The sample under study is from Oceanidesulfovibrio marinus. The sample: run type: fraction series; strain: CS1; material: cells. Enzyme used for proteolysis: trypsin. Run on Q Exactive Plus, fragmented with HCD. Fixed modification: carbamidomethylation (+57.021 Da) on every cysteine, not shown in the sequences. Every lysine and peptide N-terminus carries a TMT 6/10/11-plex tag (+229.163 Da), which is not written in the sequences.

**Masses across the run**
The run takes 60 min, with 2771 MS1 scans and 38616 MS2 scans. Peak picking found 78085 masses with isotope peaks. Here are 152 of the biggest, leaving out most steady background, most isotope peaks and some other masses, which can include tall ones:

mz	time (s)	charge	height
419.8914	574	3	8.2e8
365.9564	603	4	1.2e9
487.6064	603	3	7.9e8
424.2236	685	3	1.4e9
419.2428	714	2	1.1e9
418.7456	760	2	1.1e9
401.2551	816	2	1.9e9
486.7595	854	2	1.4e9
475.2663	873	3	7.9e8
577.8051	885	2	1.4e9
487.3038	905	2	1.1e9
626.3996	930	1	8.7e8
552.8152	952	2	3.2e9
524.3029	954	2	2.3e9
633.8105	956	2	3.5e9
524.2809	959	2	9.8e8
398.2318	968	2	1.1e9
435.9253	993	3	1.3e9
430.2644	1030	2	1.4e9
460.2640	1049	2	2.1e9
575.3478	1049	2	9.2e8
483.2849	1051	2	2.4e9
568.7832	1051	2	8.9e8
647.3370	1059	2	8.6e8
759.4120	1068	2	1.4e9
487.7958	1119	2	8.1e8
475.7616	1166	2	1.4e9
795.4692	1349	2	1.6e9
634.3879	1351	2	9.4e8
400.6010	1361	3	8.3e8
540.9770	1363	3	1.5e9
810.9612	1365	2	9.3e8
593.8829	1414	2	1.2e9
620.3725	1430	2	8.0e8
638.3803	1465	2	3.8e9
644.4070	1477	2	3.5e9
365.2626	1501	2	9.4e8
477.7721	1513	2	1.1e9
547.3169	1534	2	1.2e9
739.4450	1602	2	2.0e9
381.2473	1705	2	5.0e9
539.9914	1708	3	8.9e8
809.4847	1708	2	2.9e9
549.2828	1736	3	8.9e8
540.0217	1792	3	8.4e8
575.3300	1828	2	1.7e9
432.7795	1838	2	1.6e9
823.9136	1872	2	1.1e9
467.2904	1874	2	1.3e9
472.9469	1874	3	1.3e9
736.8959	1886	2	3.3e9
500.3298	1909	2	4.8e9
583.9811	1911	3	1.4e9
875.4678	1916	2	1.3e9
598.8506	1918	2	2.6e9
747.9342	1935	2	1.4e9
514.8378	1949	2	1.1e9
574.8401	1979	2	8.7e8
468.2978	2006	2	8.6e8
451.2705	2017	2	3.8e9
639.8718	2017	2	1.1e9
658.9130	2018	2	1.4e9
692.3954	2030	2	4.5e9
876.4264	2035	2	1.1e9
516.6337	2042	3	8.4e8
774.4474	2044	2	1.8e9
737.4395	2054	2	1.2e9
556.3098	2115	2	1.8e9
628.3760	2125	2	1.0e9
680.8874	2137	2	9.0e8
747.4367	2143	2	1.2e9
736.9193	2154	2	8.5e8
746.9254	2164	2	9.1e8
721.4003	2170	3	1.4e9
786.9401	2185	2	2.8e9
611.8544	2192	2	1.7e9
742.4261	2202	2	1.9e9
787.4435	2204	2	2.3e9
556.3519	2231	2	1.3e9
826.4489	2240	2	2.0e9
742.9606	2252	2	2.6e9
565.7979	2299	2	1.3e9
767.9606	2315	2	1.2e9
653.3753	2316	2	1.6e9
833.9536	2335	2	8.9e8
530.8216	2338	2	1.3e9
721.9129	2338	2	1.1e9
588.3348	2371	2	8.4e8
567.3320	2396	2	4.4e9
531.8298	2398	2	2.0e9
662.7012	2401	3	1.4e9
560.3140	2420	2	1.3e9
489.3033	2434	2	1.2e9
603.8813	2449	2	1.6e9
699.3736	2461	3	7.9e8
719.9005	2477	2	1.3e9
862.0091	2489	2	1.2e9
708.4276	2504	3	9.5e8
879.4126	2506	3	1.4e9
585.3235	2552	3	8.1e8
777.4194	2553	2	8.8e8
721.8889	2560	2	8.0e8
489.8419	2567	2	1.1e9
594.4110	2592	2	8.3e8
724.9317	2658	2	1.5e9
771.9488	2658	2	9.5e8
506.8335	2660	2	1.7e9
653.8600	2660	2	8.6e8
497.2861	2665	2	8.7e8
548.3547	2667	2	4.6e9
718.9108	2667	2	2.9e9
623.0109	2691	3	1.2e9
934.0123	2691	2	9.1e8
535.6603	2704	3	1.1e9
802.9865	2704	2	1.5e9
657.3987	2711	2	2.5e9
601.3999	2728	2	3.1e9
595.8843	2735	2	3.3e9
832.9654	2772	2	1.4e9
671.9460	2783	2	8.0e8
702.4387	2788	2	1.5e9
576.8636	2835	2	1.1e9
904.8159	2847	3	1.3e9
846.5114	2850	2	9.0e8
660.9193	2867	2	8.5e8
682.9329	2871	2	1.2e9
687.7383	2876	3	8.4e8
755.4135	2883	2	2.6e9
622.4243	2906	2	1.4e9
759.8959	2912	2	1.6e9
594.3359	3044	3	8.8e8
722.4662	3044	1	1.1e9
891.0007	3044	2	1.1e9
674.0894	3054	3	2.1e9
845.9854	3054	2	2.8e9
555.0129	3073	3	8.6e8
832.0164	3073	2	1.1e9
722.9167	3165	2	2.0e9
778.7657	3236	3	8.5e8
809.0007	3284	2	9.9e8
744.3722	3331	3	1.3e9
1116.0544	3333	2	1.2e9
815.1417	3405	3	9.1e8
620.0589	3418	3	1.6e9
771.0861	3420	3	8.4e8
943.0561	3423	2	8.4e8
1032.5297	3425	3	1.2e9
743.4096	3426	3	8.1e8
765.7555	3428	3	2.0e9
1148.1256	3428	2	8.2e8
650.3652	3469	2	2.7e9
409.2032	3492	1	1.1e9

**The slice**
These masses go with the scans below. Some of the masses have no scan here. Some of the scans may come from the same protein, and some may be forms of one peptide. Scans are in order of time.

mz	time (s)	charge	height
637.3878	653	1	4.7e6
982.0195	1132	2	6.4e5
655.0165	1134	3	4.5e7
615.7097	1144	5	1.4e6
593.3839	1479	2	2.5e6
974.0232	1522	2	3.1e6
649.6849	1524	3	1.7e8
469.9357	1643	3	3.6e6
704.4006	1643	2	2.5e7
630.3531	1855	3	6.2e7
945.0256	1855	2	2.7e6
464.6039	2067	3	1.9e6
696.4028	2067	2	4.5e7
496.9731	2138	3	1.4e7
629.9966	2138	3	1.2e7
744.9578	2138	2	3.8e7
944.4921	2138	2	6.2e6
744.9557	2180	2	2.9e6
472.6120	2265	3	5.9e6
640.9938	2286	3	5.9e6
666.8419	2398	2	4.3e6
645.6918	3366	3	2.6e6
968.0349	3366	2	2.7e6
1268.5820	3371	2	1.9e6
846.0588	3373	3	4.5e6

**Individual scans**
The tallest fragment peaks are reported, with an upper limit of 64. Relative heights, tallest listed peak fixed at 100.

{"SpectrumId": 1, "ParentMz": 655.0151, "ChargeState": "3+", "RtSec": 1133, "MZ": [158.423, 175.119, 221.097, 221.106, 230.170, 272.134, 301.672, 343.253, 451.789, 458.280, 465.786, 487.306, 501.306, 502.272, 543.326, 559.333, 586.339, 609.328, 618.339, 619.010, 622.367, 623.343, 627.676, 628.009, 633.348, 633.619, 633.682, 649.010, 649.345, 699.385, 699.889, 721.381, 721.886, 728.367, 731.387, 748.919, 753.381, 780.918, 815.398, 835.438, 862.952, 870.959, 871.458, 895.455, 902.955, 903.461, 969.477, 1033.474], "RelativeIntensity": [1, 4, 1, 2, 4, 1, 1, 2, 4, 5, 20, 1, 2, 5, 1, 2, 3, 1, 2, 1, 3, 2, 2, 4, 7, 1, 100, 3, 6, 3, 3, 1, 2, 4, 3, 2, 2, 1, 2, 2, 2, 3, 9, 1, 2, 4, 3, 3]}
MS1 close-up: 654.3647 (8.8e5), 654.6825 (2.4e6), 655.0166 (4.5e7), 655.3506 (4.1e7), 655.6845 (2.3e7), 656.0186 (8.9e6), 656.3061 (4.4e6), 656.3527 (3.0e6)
Rank 1: LDKDAM[Oxidation]SPEVNNR - confident
Protein: Disulfide bond formation protein DsbA (E8L03_08500, A0ABX6NGT6)
Ion assignments: y1 175.119 | cleaved tag 230.170 | y2-NH3 272.134 | b1 343.253 | b2 458.280 | b4²⁺ 465.786 | b5²⁺ 501.306 | y4 502.272 | b7-H2O²⁺ 609.328 | b7²⁺ 618.339 | parent-CH4SO³⁺ 633.682 | parent-H2O³⁺ 649.010 | parent-NH3³⁺ 649.345 | y11-CH4SO²⁺ 721.381 | y6 728.367 | b9²⁺ 731.387 | y11²⁺ 753.381 | b10²⁺ 780.918 | y7 815.398 | y9-CH4SO 969.477 | y9 1033.474

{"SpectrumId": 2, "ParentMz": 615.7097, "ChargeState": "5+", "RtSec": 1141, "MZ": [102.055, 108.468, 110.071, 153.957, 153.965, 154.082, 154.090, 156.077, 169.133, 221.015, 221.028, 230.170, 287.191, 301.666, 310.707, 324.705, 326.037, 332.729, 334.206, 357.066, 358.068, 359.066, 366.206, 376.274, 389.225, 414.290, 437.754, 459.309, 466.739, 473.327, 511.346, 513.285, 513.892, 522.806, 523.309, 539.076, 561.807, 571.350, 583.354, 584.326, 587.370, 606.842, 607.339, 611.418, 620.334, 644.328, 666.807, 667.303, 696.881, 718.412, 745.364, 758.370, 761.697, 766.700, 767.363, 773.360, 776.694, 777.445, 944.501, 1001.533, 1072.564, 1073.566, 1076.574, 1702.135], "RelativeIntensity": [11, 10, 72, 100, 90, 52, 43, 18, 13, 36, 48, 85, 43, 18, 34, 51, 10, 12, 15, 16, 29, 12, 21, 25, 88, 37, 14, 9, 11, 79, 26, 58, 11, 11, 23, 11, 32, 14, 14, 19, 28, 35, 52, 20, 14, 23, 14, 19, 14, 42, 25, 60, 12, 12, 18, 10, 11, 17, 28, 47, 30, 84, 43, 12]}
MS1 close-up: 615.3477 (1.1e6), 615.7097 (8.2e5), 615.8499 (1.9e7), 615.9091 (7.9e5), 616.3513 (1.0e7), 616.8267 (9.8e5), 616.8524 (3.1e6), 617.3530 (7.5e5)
Rank 1: LAPHEPVAGYQHNVGEDNADAHM[Oxidation]K - confident
Protein: YjbQ family protein (DQK91_00015, A0A6P1ZP61)
Ion assignments: immonium E 102.055 | immonium H 110.071 | cleaved tag 230.170 | b4²⁺ 324.705 | y4-CH4SO²⁺ 334.206 | y4²⁺ 366.206 | y1 376.274 | b5²⁺ 389.225 | b2 414.290 | b6²⁺ 437.754 | y2-CH4SO 459.309 | b3 511.346 | b8²⁺ 522.806 | y2 523.309 | y10²⁺ 666.807 | y10²⁺ iso1 667.303 | b11²⁺ 696.881 | y19³⁺ 766.700 | y12²⁺ 773.360 | b5 777.445
Likely interfering peptide: GPEMNPK/2 at m/z 615.85, with y2 473.327 | b3 513.285 | y3 587.370 | b4 644.328 | y4 718.412 | b5 758.370 | y6 944.501

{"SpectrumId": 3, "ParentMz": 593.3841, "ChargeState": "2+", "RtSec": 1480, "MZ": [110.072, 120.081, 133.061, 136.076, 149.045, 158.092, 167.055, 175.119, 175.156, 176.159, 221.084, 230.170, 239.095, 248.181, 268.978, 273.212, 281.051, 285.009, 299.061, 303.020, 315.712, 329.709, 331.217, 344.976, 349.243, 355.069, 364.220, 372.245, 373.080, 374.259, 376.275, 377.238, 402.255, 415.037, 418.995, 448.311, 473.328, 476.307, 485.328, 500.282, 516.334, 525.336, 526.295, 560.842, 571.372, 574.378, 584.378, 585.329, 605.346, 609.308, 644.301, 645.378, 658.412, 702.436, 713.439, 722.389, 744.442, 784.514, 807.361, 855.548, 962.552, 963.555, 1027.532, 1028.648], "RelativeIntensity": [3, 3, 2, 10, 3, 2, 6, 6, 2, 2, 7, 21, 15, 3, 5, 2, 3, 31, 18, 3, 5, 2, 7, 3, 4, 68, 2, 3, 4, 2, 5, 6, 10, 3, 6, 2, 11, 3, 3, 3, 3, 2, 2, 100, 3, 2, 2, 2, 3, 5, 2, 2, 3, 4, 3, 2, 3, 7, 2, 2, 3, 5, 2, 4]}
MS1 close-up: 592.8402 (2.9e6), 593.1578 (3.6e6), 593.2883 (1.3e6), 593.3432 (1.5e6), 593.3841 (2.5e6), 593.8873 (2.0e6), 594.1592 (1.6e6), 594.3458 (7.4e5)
Rank 1: TAPLTPK - leaning
Protein: Thioredoxin domain-containing protein (E8L03_17265, A0ABX6NIV0), if the peptide is right
Ion assignments: cleaved tag 230.170 | b1 331.217 | a2 374.259 | y1 376.275 | b2 402.255 | y2 473.328 | y3 574.378 | parent-H2O²⁺ 584.378 | b5 713.439 | y5 784.514 | y6 855.548

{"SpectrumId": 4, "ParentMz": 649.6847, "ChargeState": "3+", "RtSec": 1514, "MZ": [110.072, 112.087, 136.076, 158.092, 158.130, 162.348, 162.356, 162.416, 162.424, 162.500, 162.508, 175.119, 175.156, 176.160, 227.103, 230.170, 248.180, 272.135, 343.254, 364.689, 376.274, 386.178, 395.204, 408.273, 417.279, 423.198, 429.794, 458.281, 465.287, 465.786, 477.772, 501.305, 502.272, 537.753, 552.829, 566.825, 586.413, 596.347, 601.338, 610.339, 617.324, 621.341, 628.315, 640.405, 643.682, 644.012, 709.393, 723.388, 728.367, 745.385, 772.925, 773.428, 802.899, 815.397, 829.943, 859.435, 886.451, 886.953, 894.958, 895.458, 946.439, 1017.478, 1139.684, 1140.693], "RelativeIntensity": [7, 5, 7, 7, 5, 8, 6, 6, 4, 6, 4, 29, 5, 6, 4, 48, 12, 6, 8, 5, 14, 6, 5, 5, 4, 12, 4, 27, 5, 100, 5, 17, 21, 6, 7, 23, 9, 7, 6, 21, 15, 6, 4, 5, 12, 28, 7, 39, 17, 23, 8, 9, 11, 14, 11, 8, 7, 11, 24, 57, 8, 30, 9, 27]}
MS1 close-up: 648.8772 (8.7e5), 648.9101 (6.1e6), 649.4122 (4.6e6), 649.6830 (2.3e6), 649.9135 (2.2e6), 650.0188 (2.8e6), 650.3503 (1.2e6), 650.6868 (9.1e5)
Relative to scan 1, this peptide measures about 15.99 Da lighter. The peaks in common include that scan's b1, b2, b4²⁺, b5²⁺, y1, y4, y6 and y7. Moved by the same mass, divided by the ion's charge: scan 1's b7²⁺ to 610.339, b9²⁺ to 723.388, b10²⁺ to 772.925, y9 to 1017.478, y11²⁺ to 745.385.
Rank 1: LDKDAMSPEVNNR - confident
Protein: Disulfide bond formation protein DsbA (E8L03_08500, A0ABX6NGT6)
Ion assignments: immonium R-NH3 112.087 | y1-NH3 158.092 | y1 175.119 | PE internal 227.103 | cleaved tag 230.170 | y2-NH3 272.135 | b1 343.254 | y6²⁺ 364.689 | y3-NH3 386.178 | b3²⁺ 408.273 | b2 458.281 | b4²⁺ 465.786 | b5²⁺ 501.305 | y4 502.272 | b6²⁺ 566.825 | b7-H2O²⁺ 601.338 | b7²⁺ 610.339 | parent-H2O³⁺ 643.682 | parent-NH3³⁺ 644.012 | b9²⁺ 723.388 | y6 728.367 | y11²⁺ 745.385 | b10²⁺ 772.925 | b10²⁺ iso1 773.428 | y12²⁺ 802.899 | y7 815.397 | b11²⁺ 829.943 | y8 946.439 | y9 1017.478

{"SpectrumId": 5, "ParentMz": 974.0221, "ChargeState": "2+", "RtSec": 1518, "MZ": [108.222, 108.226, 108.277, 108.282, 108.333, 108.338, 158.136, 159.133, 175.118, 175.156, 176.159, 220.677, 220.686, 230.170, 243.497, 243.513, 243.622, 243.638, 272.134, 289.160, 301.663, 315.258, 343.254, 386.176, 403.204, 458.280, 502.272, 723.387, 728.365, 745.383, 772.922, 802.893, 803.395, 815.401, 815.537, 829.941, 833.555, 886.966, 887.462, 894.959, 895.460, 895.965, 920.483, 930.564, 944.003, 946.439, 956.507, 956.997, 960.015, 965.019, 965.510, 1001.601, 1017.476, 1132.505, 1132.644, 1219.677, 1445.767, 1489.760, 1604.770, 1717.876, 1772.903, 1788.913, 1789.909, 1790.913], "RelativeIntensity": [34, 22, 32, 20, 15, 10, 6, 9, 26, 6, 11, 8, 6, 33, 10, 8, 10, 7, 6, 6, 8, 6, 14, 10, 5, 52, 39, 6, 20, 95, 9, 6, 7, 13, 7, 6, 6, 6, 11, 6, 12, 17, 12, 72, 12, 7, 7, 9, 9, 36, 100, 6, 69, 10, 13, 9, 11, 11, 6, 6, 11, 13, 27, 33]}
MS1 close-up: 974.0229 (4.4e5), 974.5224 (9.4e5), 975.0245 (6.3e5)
Same neutral mass as scan 4, at another charge and at about the same time. Recurring here: that scan's y1, y4, y6, y7, y8, y9, y11²⁺ and y12²⁺.
Rank 1: LDKDAMSPEVNNR - confident
Protein: Disulfide bond formation protein DsbA (E8L03_08500, A0ABX6NGT6)
Ion assignments: y1 175.118 | cleaved tag 230.170 | y2-NH3 272.134 | y2 289.160 | a1 315.258 | b1 343.254 | y3-NH3 386.176 | y3 403.204 | b2 458.280 | y4 502.272 | b9²⁺ 723.387 | y6 728.365 | y11²⁺ 745.383 | b10²⁺ 772.922 | y12²⁺ 802.893 | y12²⁺ iso1 803.395 | y7 815.401 | b3 815.537 | b11²⁺ 829.941 | b12²⁺ 886.966 | b12²⁺ iso1 887.462 | b4 930.564 | y8 946.439 | parent-H2O²⁺ 965.019 | parent-NH3²⁺ 965.510 | b5 1001.601 | y9 1017.476 | y10 1132.505 | b6 1132.644 | b7 1219.677 | b9 1445.767 | y11 1489.760

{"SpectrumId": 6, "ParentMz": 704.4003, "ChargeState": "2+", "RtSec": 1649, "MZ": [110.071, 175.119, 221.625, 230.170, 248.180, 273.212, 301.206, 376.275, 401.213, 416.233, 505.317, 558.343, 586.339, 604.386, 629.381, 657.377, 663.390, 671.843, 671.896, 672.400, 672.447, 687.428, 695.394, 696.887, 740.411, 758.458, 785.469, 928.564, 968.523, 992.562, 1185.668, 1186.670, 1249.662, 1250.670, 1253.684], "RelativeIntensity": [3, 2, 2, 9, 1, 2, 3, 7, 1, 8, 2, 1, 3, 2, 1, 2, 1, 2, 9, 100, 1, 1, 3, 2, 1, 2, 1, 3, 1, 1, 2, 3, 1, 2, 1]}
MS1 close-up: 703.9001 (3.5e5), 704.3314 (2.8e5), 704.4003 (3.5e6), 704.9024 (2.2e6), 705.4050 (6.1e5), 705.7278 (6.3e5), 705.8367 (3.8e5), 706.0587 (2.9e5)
Rank 1: ADGLAM[Oxidation]VEK - confident
Protein: Thioredoxin domain-containing protein (E8L03_17265, A0ABX6NIV0)
Ion assignments: cleaved tag 230.170 | a1 273.212 | b1 301.206 | y1 376.275 | b2 416.233 | y2 505.317 | a4 558.343 | b4 586.339 | y3 604.386 | a5 629.381 | b5 657.377 | parent-CH4SO²⁺ 672.400 | parent-H2O²⁺ 695.394 | b6-CH4SO 740.411 | y5-CH4SO 758.458 | y7-CH4SO 928.564 | b8-CH4SO 968.523 | y7 992.562

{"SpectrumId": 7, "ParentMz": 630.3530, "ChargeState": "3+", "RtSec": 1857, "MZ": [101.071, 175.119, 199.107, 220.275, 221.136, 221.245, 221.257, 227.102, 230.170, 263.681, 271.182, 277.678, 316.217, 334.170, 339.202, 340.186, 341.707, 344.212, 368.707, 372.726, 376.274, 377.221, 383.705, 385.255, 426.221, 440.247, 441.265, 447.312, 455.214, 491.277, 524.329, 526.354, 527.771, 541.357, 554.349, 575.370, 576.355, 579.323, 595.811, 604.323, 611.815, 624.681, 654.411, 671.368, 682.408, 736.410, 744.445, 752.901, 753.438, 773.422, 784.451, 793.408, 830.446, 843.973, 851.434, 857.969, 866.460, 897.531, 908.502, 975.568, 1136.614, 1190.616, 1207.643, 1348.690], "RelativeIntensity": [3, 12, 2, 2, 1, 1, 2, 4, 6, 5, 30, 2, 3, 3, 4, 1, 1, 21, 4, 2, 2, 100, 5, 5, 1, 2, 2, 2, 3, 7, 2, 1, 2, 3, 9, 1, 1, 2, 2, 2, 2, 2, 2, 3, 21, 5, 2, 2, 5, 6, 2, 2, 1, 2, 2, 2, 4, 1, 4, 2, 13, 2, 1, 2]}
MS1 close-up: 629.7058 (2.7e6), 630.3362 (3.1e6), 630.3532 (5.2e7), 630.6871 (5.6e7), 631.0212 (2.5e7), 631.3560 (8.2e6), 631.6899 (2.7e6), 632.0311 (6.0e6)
Rank 1: NPLQPEIDPDRPIR - confident
Protein: Disulfide bond formation protein DsbA (E8L03_08500, A0ABX6NGT6)
Ion assignments: immonium Q 101.071 | y1 175.119 | PE-CO internal 199.107 | PE internal 227.102 | cleaved tag 230.170 | y4²⁺ 271.182 | a1 316.217 | PLQ internal 339.202 | PEI internal 340.186 | b1 344.212 | y6-NH3²⁺ 368.707 | y6²⁺ 377.221 | y3 385.255 | y7-NH3²⁺ 426.221 | b2 441.265 | PEID internal 455.214 | y8²⁺ 491.277 | y4-NH3 524.329 | a3 526.354 | y4 541.357 | b3 554.349 | PDRPI internal 579.323 | y10-NH3²⁺ 595.811 | y10²⁺ 604.323 | parent-NH3³⁺ 624.681 | a4 654.411 | b4 682.408 | y6-NH3 736.410 | b11²⁺ 752.901 | y6 753.438 | y13²⁺ 773.422 | y7-NH3 851.434 | b13²⁺ 857.969 | b6 908.502 | b8 1136.614 | y10-NH3 1190.616 | y10 1207.643 | b10 1348.690

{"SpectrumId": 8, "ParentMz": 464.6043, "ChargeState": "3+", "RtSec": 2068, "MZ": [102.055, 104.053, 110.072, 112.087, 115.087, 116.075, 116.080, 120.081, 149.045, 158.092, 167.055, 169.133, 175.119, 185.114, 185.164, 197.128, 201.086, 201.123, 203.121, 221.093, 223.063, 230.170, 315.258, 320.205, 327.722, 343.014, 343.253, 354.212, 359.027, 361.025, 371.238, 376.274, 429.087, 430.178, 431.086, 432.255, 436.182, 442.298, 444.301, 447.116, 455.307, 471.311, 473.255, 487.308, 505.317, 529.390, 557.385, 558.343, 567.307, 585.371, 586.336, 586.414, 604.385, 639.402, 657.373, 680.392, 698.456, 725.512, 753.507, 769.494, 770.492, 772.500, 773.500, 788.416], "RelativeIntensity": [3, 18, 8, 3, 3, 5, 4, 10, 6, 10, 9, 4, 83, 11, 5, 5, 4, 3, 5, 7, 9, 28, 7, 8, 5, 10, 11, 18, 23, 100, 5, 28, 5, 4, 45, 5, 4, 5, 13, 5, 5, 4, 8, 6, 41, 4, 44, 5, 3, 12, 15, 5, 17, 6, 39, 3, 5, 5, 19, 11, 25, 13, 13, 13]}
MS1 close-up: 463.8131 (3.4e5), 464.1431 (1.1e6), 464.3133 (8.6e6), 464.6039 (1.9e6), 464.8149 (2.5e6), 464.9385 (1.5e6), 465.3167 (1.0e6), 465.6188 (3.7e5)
Against scan 6, the neutral mass is about 15.99 Da lighter. The peaks in common include scan 6's b4, b5, y1, y2 and y3.
Rank 1: ADGLAMVEK - confident
Protein: Thioredoxin domain-containing protein (E8L03_17265, A0ABX6NIV0)
Ion assignments: immonium E 102.055 | immonium M 104.053 | cleaved tag 230.170 | y1 376.274 | b3 473.255 | y2-H2O 487.308 | y2 505.317 | a4 558.343 | b4 586.336 | y3 604.385 | b5 657.373 | b6 788.416

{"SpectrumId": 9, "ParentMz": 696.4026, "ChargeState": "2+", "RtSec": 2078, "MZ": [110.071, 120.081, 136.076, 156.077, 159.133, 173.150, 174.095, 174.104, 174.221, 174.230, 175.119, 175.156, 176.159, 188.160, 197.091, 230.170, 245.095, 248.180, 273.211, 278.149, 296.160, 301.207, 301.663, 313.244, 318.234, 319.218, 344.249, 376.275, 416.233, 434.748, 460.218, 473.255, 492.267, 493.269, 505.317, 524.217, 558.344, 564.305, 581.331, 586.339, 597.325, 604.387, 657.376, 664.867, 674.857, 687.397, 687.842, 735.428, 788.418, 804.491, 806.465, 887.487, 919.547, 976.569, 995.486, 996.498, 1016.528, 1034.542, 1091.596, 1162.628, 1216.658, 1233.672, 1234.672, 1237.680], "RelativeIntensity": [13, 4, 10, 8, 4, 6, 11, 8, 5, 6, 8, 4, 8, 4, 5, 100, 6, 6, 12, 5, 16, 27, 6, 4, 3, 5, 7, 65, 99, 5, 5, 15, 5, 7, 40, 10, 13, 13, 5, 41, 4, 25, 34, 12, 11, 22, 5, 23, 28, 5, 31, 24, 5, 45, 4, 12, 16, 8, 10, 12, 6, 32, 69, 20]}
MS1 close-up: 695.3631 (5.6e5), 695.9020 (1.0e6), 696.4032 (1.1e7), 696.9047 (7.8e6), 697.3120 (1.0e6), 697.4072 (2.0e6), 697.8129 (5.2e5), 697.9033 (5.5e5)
Same neutral mass as scan 8, in a different charge state and at about the same time. Recurring here: scan 8's b3, b4, b5, b6, y1, y2 and y3.
Rank 1: ADGLAMVEK - confident
Protein: Thioredoxin domain-containing protein (E8L03_17265, A0ABX6NIV0)
Ion assignments: cleaved tag 230.170 | a1 273.211 | b1 301.207 | y1 376.275 | b2 416.233 | b3 473.255 | y2 505.317 | a4 558.344 | b4 586.339 | y3 604.387 | b5 657.376 | parent-H2O²⁺ 687.397 | y4 735.428 | b6 788.418 | y5 806.465 | b7 887.487 | y6 919.547 | y7 976.569 | b8 1016.528 | y8 1091.596

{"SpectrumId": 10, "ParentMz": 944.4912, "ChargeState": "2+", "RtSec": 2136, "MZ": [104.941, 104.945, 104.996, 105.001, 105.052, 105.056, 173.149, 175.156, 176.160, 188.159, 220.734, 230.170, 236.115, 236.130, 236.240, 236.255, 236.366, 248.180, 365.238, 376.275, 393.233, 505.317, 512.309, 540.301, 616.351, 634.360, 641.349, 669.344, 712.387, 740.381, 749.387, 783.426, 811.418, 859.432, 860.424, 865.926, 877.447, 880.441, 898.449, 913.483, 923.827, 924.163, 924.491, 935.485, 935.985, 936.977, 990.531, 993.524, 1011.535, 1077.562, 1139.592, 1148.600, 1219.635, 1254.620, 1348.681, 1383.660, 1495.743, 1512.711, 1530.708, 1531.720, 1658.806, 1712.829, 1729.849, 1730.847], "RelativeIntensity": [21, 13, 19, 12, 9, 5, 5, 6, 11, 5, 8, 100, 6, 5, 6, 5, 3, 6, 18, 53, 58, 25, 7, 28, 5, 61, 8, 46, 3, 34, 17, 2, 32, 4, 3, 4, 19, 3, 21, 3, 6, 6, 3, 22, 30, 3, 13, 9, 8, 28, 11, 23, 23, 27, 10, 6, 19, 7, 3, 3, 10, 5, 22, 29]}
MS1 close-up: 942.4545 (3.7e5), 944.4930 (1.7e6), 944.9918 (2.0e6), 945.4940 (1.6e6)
Rank 1: YFEAASLQDEEK - confident
Protein: Disulfide bond formation protein DsbA (E8L03_08500, A0ABX6NGT6)
Ion assignments: cleaved tag 230.170 | a1 365.238 | y1 376.275 | b1 393.233 | y2 505.317 | a2 512.309 | b2 540.301 | y3-H2O 616.351 | y3 634.360 | a3 641.349 | b3 669.344 | a4 712.387 | b4 740.381 | y4 749.387 | a5 783.426 | b5 811.418 | y5-H2O 859.432 | y5-NH3 860.424 | y5 877.447 | b6-H2O 880.441 | b6 898.449 | parent-H2O²⁺ 935.485 | parent-NH3²⁺ 935.985 | y6 990.531 | b7-H2O 993.524 | b7 1011.535 | y7 1077.562 | b8 1139.592 | y8 1148.600 | y9 1219.635 | b9 1254.620 | y10 1348.681 | b10 1383.660 | y11 1495.743 | b11 1512.711

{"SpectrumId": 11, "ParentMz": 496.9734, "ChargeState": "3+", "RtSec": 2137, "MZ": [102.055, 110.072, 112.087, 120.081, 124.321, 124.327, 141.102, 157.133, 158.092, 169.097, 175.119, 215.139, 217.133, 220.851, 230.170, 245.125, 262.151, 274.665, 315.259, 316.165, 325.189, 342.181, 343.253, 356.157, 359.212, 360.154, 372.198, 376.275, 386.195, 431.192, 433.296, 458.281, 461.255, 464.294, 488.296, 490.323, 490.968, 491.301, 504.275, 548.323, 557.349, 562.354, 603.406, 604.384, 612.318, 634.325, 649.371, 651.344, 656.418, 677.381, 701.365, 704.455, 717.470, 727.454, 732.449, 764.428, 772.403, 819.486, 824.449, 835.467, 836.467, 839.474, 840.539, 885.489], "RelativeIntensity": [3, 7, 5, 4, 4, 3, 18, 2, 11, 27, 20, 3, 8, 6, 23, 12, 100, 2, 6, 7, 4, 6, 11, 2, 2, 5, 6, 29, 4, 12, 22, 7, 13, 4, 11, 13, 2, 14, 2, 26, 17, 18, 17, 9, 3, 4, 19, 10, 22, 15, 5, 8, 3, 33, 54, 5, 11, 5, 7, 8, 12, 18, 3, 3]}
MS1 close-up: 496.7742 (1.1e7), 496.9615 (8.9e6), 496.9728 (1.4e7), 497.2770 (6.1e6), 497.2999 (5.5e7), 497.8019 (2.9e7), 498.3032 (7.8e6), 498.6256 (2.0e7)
Rank 1: EVVVAITDGK - confident
Protein: YjbQ family protein (DQK91_00015, A0A6P1ZP61)
Ion assignments: immonium E 102.055 | cleaved tag 230.170 | y3²⁺ 274.665 | y4²⁺ 325.189 | b1 359.212 | y1 376.275 | y2 433.296 | b2 458.281 | parent-H2O³⁺ 490.968 | parent-NH3³⁺ 491.301 | y3 548.323 | b3 557.349 | y4 649.371 | b4 656.418 | b5 727.454 | b6 840.539
Likely interfering peptide: DPSTAALLDK/3 at m/z 496.96, with y3 604.384 | b5 701.365 | y4 717.470 | b6 772.403 | b7 885.489

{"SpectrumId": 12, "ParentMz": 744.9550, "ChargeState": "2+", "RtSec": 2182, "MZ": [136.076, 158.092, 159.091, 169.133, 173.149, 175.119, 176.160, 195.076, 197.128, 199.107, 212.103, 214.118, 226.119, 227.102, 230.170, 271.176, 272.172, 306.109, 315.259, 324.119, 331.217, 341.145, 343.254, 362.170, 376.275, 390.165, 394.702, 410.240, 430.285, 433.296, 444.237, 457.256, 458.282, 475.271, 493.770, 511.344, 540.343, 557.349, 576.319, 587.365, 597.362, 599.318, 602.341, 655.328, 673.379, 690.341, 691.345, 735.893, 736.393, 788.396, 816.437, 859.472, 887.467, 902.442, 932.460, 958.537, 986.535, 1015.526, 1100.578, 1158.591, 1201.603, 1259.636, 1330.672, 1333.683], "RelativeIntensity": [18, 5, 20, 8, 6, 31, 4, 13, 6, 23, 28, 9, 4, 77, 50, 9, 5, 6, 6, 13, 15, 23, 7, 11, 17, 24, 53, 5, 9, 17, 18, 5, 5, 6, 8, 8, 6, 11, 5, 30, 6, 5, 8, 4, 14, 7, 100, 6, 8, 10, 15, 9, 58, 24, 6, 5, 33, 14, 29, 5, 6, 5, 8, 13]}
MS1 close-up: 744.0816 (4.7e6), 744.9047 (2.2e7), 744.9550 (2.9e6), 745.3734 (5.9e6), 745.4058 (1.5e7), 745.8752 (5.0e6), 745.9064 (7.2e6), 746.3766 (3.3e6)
Same neutral mass as scan 11, in a different charge state. Shared peaks include scan 11's b2, b3, y1 and y2.
Rank 1: EVVVAITDGK - tentative
Protein: YjbQ family protein (DQK91_00015, A0A6P1ZP61), if the peptide is right
Ion assignments: cleaved tag 230.170 | a1 331.217 | y1 376.275 | a2 430.285 | y2 433.296 | b2 458.282 | b3 557.349
Likely interfering peptide: TVQDNDLWLR/2 at m/z 744.91, with y1 175.119 | y4 587.365 | y6 816.437 | b6 902.442 | b7 1015.526 | y9 1158.591 | b8 1201.603

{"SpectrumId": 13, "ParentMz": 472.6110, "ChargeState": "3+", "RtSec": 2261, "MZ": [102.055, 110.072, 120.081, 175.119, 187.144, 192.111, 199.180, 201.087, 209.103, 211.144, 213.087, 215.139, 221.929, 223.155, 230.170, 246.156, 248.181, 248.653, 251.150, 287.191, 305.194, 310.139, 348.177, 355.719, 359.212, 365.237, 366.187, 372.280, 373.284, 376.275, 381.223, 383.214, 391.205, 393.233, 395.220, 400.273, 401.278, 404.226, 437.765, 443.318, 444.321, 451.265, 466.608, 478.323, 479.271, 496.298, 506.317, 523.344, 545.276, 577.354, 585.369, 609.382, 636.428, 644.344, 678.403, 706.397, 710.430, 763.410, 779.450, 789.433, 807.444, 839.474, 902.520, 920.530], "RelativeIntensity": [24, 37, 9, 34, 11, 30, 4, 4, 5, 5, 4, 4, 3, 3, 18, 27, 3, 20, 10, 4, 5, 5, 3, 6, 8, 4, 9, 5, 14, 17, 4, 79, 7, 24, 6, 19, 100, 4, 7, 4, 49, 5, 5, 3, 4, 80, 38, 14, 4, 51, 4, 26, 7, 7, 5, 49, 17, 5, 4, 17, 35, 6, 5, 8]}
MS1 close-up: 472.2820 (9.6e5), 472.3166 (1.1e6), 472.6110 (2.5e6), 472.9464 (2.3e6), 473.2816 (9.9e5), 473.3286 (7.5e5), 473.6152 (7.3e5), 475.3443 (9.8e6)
Rank 1: YLAETLLHAR - confident
Protein: Thioredoxin domain-containing protein (E8L03_17265, A0ABX6NIV0)
Ion assignments: immonium E 102.055 | immonium H 110.072 | y1 175.119 | TL-CO internal 187.144 | y3²⁺ 192.111 | AE internal 201.087 | HA internal 209.103 | TL internal 215.139 | LH-CO internal 223.155 | cleaved tag 230.170 | y2 246.156 | y4²⁺ 248.653 | LH internal 251.150 | y5²⁺ 305.194 | y6²⁺ 355.719 | a1 365.237 | y3-NH3 366.187 | y3 383.214 | b1 393.233 | parent-H2O³⁺ 466.608 | a2 478.323 | y4-NH3 479.271 | y4 496.298 | b2 506.317 | b3 577.354 | y5 609.382 | a4 678.403 | b4 706.397 | y6 710.430 | a5 779.450 | b5-H2O 789.433 | b5 807.444 | y7 839.474 | b6-H2O 902.520 | b6 920.530

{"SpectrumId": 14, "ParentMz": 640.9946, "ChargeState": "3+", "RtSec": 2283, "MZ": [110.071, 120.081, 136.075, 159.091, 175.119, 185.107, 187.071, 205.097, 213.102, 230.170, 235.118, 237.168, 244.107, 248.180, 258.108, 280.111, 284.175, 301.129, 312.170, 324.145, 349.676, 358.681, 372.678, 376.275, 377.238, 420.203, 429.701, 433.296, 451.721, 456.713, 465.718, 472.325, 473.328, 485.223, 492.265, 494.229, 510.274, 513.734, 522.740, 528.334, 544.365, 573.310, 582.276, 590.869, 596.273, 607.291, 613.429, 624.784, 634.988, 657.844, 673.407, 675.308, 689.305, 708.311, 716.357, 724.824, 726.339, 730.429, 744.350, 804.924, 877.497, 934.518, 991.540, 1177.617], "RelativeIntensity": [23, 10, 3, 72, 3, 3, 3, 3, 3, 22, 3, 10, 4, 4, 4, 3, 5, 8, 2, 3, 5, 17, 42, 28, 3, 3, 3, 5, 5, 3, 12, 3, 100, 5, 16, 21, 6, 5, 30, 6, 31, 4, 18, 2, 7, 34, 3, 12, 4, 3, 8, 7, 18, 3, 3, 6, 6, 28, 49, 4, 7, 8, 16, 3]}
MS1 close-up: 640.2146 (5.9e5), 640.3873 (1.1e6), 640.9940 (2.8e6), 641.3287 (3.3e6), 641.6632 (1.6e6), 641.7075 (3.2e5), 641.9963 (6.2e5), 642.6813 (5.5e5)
Rank 1: FDN[Deamidated]HWGGFGEAPK - confident
Protein: Thioredoxin domain-containing protein (E8L03_17265, A0ABX6NIV0)
Ion assignments: immonium H 110.071 | immonium F 120.081 | immonium W 159.091 | GE internal 187.071 | GF internal 205.097 | cleaved tag 230.170 | y2²⁺ 237.168 | WG internal 244.107 | GEA internal 258.108 | WGG internal 301.129 | HW internal 324.145 | b4²⁺ 372.678 | y1 376.275 | b1 377.238 | b5-H2O²⁺ 456.713 | b5²⁺ 465.718 | y2 473.328 | b6-H2O²⁺ 485.223 | b2 492.265 | b6²⁺ 494.229 | b7-H2O²⁺ 513.734 | b7²⁺ 522.740 | y3 544.365 | b8²⁺ 596.273 | b3 607.291 | b9²⁺ 624.784 | parent-H2O³⁺ 634.988 | y10²⁺ 657.844 | y4 673.407 | b10²⁺ 689.305 | a4 716.357 | b11²⁺ 724.824 | b4-H2O 726.339 | y5 730.429 | b4 744.350 | y6 877.497 | y7 934.518 | y8 991.540 | y9 1177.617

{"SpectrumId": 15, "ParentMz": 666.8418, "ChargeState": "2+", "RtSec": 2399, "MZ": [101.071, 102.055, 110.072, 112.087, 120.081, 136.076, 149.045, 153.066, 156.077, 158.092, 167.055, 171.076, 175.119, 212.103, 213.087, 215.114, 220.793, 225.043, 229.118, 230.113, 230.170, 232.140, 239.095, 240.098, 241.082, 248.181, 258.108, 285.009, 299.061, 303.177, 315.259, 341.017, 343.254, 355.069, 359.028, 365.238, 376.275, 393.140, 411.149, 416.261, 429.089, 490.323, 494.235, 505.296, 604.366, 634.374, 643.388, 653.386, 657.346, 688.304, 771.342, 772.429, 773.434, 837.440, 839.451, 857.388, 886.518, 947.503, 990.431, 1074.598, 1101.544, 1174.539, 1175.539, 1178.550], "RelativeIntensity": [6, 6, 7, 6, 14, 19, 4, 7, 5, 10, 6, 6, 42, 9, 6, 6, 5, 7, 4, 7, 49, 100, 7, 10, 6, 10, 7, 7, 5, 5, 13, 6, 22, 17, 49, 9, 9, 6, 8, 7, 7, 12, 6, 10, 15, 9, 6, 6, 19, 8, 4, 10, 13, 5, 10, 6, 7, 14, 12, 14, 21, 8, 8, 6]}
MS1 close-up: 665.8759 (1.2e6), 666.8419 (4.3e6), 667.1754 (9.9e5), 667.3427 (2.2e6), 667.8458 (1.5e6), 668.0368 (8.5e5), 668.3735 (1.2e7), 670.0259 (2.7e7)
Rank 1: IFYGEFDGR - confident
Protein: YjbQ family protein (DQK91_00015, A0A6P1ZP61)
Ion assignments: immonium E 102.055 | immonium R-NH3 112.087 | immonium F 120.081 | immonium Y 136.076 | y1-NH3 158.092 | y1 175.119 | y2-NH3 215.114 | cleaved tag 230.170 | y2 232.140 | a1 315.259 | b1 343.254 | b2 490.323 | y4 494.235 | b3 653.386 | b5 839.451 | y8 990.431 | b7 1101.544

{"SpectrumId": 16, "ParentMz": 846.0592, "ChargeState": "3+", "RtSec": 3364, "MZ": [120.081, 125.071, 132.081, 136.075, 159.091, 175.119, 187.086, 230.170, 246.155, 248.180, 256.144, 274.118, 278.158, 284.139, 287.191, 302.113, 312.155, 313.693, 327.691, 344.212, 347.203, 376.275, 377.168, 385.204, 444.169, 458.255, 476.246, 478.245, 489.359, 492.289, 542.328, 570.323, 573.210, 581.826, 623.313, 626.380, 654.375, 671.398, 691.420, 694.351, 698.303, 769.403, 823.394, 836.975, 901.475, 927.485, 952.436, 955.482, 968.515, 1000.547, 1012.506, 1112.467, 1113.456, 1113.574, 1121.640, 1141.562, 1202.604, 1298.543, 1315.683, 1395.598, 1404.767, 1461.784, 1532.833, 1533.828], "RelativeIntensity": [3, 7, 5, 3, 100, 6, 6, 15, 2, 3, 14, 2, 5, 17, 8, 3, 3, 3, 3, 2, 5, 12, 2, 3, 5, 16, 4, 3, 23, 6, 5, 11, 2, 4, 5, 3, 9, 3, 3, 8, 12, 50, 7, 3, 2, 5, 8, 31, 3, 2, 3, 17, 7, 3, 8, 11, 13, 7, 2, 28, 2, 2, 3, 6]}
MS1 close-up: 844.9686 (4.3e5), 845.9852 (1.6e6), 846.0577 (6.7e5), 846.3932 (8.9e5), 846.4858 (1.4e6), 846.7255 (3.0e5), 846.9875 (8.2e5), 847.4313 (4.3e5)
Rank 1: NNPVDWWPWCEEAFETAR - confident
Protein: Thioredoxin domain-containing protein (E8L03_17265, A0ABX6NIV0)
Ion assignments: immonium F 120.081 | immonium W 159.091 | y1 175.119 | cleaved tag 230.170 | y2 246.155 | WP-CO internal 256.144 | DW-CO internal 274.118 | WP internal 284.139 | DW internal 302.113 | PVD internal 312.155 | b1 344.212 | y3 347.203 | PWC internal 444.169 | b2 458.255 | y4 476.246 | PWCE internal 573.210 | y5 623.313 | a4 626.380 | b4 654.375 | y6 694.351 | y11²⁺ 698.303 | b5 769.403 | y7 823.394 | a6 927.485 | y8 952.436 | b6 955.482 | y9 1112.467 | b7 1141.562 | y10 1298.543 | y11 1395.598
Likely interfering peptide: GPWPSFVSDIK/2 at m/z 845.98, with y1 376.275 | y2 489.359 | b3 570.323 | y4 691.420 | b6 901.475 | b7 1000.547 | y8 1121.640 | b9 1202.604 | b10 1315.683 | y10 1404.767

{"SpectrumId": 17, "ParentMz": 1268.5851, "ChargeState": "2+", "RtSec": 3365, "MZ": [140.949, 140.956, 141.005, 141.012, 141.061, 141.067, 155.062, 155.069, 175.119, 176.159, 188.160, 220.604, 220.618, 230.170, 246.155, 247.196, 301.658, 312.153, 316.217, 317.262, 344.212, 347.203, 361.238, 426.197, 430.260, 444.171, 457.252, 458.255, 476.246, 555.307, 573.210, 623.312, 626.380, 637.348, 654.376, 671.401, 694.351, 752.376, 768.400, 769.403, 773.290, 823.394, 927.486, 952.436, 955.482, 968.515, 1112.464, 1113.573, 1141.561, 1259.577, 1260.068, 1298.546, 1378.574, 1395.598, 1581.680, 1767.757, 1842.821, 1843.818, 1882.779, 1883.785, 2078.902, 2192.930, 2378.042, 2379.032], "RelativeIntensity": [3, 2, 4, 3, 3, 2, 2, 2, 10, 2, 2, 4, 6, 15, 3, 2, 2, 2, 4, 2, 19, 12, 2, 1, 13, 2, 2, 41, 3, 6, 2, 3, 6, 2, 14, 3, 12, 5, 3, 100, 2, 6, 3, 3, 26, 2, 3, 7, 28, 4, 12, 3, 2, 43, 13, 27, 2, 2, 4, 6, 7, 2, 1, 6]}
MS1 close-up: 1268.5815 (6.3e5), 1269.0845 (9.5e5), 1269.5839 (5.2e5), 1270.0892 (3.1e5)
The same neutral mass as scan 16, at another charge and at about the same time. The peaks in common include that scan's y4, y5, y6, y7, y8, y9, y10 and y11.
Rank 1: NNPVDWWPWCEEAFETAR - confident
Protein: Thioredoxin domain-containing protein (E8L03_17265, A0ABX6NIV0)
Ion assignments: y1 175.119 | cleaved tag 230.170 | y2 246.155 | PVD internal 312.153 | a1 316.217 | b1 344.212 | y3 347.203 | NPVD internal 426.197 | a2 430.260 | PWC internal 444.171 | b2 458.255 | y4 476.246 | b3 555.307 | PWCE internal 573.210 | y5 623.312 | a4 626.380 | b4-NH3 637.348 | b4 654.376 | y6 694.351 | b5-NH3 752.376 | b5 769.403 | PWCEEA internal 773.290 | y7 823.394 | a6 927.486 | y8 952.436 | b6 955.482 | y9 1112.464 | a7 1113.573 | b7 1141.561 | parent-H2O²⁺ 1259.577 | parent-NH3²⁺ 1260.068 | y10 1298.546 | y11-NH3 1378.574 | y11 1395.598 | y12 1581.680 | y13 1767.757 | b12 1842.821 | b12 iso1 1843.818 | y14 1882.779 | y14 iso1 1883.785 | y16 2078.902 | y17 2192.930

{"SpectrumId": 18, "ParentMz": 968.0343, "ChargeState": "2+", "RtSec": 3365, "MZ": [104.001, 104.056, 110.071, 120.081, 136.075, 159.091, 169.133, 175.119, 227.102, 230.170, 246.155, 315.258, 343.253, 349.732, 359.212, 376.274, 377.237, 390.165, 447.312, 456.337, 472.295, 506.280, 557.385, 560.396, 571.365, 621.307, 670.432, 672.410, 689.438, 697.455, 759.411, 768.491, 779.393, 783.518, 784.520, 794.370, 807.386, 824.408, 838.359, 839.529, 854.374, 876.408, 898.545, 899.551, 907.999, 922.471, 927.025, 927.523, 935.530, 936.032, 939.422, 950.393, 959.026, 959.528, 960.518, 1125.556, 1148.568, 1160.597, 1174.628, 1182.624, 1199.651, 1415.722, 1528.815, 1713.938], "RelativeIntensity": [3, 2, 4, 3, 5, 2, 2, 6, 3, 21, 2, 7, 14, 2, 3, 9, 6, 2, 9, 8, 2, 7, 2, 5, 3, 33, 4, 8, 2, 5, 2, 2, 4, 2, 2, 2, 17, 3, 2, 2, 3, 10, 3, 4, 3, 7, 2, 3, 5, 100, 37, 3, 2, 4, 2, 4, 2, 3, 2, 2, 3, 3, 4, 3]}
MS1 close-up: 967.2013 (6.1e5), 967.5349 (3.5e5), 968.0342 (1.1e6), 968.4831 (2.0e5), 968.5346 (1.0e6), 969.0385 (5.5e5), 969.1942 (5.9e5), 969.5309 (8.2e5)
Rank 1: ILTDW[Dioxidation]NGLM[Oxidation]IAALAR - doubtful
Protein: Thioredoxin domain-containing protein (E8L03_17265, A0ABX6NIV0), if the peptide is right
Ion assignments: immonium W 159.091 | y1 175.119 | cleaved tag 230.170 | y2 246.155 | a1 315.258 | b1 343.253 | b2 456.337 | b3 557.385 | b4 672.410 | parent-CH4SO²⁺ 936.032 | parent-H2O²⁺ 959.026 | parent-H2O²⁺ iso1 959.528 | b8 1174.628 | y11-CH4SO 1199.651 | y13-CH4SO 1415.722 | y14-CH4SO 1528.815

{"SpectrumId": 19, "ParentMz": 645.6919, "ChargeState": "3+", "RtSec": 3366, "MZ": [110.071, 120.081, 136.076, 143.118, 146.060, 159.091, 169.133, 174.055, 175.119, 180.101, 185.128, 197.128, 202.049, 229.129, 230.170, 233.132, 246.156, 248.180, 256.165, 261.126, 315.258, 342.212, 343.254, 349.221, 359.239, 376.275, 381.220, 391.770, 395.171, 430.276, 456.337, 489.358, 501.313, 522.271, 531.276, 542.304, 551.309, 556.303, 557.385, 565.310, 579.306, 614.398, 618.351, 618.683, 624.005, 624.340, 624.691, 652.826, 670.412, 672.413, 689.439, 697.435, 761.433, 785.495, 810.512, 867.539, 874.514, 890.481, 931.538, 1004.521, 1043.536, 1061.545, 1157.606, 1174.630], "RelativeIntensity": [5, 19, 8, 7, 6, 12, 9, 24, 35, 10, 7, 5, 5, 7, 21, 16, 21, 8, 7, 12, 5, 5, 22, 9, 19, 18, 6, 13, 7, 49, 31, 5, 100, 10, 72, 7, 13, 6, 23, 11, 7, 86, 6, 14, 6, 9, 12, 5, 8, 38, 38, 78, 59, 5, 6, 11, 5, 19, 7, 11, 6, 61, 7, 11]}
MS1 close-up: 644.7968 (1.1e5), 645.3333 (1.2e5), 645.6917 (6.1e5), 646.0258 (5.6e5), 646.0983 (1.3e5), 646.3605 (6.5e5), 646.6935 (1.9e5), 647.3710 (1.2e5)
Rank 1: ILTDW[Dioxidation]NGLM[Oxidation]IAALAR - fairly confident
Protein: Thioredoxin domain-containing protein (E8L03_17265, A0ABX6NIV0)
Ion assignments: immonium W 159.091 | y1 175.119 | IA internal 185.128 | y2-NH3 229.129 | cleaved tag 230.170 | LM[Oxidation]-CO internal 233.132 | y2 246.156 | IAA internal 256.165 | LM[Oxidation] internal 261.126 | a1 315.258 | y3-NH3 342.212 | b1 343.254 | y7-CH4SO²⁺ 349.221 | y3 359.239 | y7²⁺ 381.220 | y4 430.276 | b2 456.337 | y5 501.313 | b3 557.385 | y6 614.398 | b4 672.413 | y7-CH4SO 697.435 | y7 761.433 | y9-CH4SO 867.539 | y8 874.514 | b5 890.481 | y9 931.538 | b6 1004.521 | b7-H2O 1043.536 | b7 1061.545 | b8-NH3 1157.606 | b8 1174.630

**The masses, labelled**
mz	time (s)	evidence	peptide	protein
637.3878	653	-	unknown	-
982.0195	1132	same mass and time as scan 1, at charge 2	LDKDAM[Oxidation]SPEVNNR	Disulfide bond formation protein DsbA (A0ABX6NGT6)
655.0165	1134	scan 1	LDKDAM[Oxidation]SPEVNNR	Disulfide bond formation protein DsbA (A0ABX6NGT6)
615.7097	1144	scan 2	LAPHEPVAGYQHNVGEDNADAHM[Oxidation]K	YjbQ family protein (A0A6P1ZP61)
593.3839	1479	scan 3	TAPLTPK (uncertain)	Thioredoxin domain-containing protein (A0ABX6NIV0), if the peptide is right
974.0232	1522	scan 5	LDKDAMSPEVNNR	Disulfide bond formation protein DsbA (A0ABX6NGT6)
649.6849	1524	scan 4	LDKDAMSPEVNNR	Disulfide bond formation protein DsbA (A0ABX6NGT6)
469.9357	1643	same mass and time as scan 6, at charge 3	ADGLAM[Oxidation]VEK	Thioredoxin domain-containing protein (A0ABX6NIV0)
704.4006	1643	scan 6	ADGLAM[Oxidation]VEK	Thioredoxin domain-containing protein (A0ABX6NIV0)
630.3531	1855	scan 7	NPLQPEIDPDRPIR	Disulfide bond formation protein DsbA (A0ABX6NGT6)
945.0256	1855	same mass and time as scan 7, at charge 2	NPLQPEIDPDRPIR	Disulfide bond formation protein DsbA (A0ABX6NGT6)
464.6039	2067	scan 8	ADGLAMVEK	Thioredoxin domain-containing protein (A0ABX6NIV0)
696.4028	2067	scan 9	ADGLAMVEK	Thioredoxin domain-containing protein (A0ABX6NIV0)
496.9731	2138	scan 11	EVVVAITDGK	YjbQ family protein (A0A6P1ZP61)
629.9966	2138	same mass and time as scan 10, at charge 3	YFEAASLQDEEK	Disulfide bond formation protein DsbA (A0ABX6NGT6)
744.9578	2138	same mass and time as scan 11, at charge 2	EVVVAITDGK	YjbQ family protein (A0A6P1ZP61)
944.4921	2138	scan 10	YFEAASLQDEEK	Disulfide bond formation protein DsbA (A0ABX6NGT6)
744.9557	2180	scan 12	EVVVAITDGK (uncertain)	YjbQ family protein (A0A6P1ZP61), if the peptide is right
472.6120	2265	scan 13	YLAETLLHAR	Thioredoxin domain-containing protein (A0ABX6NIV0)
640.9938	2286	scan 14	FDN[Deamidated]HWGGFGEAPK	Thioredoxin domain-containing protein (A0ABX6NIV0)
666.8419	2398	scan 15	IFYGEFDGR	YjbQ family protein (A0A6P1ZP61)
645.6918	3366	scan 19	ILTDW[Dioxidation]NGLM[Oxidation]IAALAR	Thioredoxin domain-containing protein (A0ABX6NIV0)
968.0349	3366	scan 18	ILTDW[Dioxidation]NGLM[Oxidation]IAALAR (only a guess)	Thioredoxin domain-containing protein (A0ABX6NIV0), if the peptide is right
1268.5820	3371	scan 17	NNPVDWWPWCEEAFETAR	Thioredoxin domain-containing protein (A0ABX6NIV0)
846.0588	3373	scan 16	NNPVDWWPWCEEAFETAR	Thioredoxin domain-containing protein (A0ABX6NIV0)

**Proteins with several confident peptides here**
- Scans 1, 4, 5, 7 and 10: 3 peptides of Disulfide bond formation protein DsbA (E8L03_08500, A0ABX6NGT6). These scans cover residues 84-97, 156-167 and 204-216 of its 287 residues.
- Scans 2, 11 and 15: 3 peptides of YjbQ family protein (DQK91_00015, A0A6P1ZP61). These scans cover residues 70-93, 100-109 and 118-126 of its 138 residues. Scan 12 may belong here too.
- Scans 6, 8, 9, 13, 14, 16, 17 and 19: 5 peptides of Thioredoxin domain-containing protein (E8L03_17265, A0ABX6NIV0). These scans cover residues 20-37, 197-209, 229-237, 397-406 and 425-439 of its 696 residues. Scans 3 and 18 may belong here too.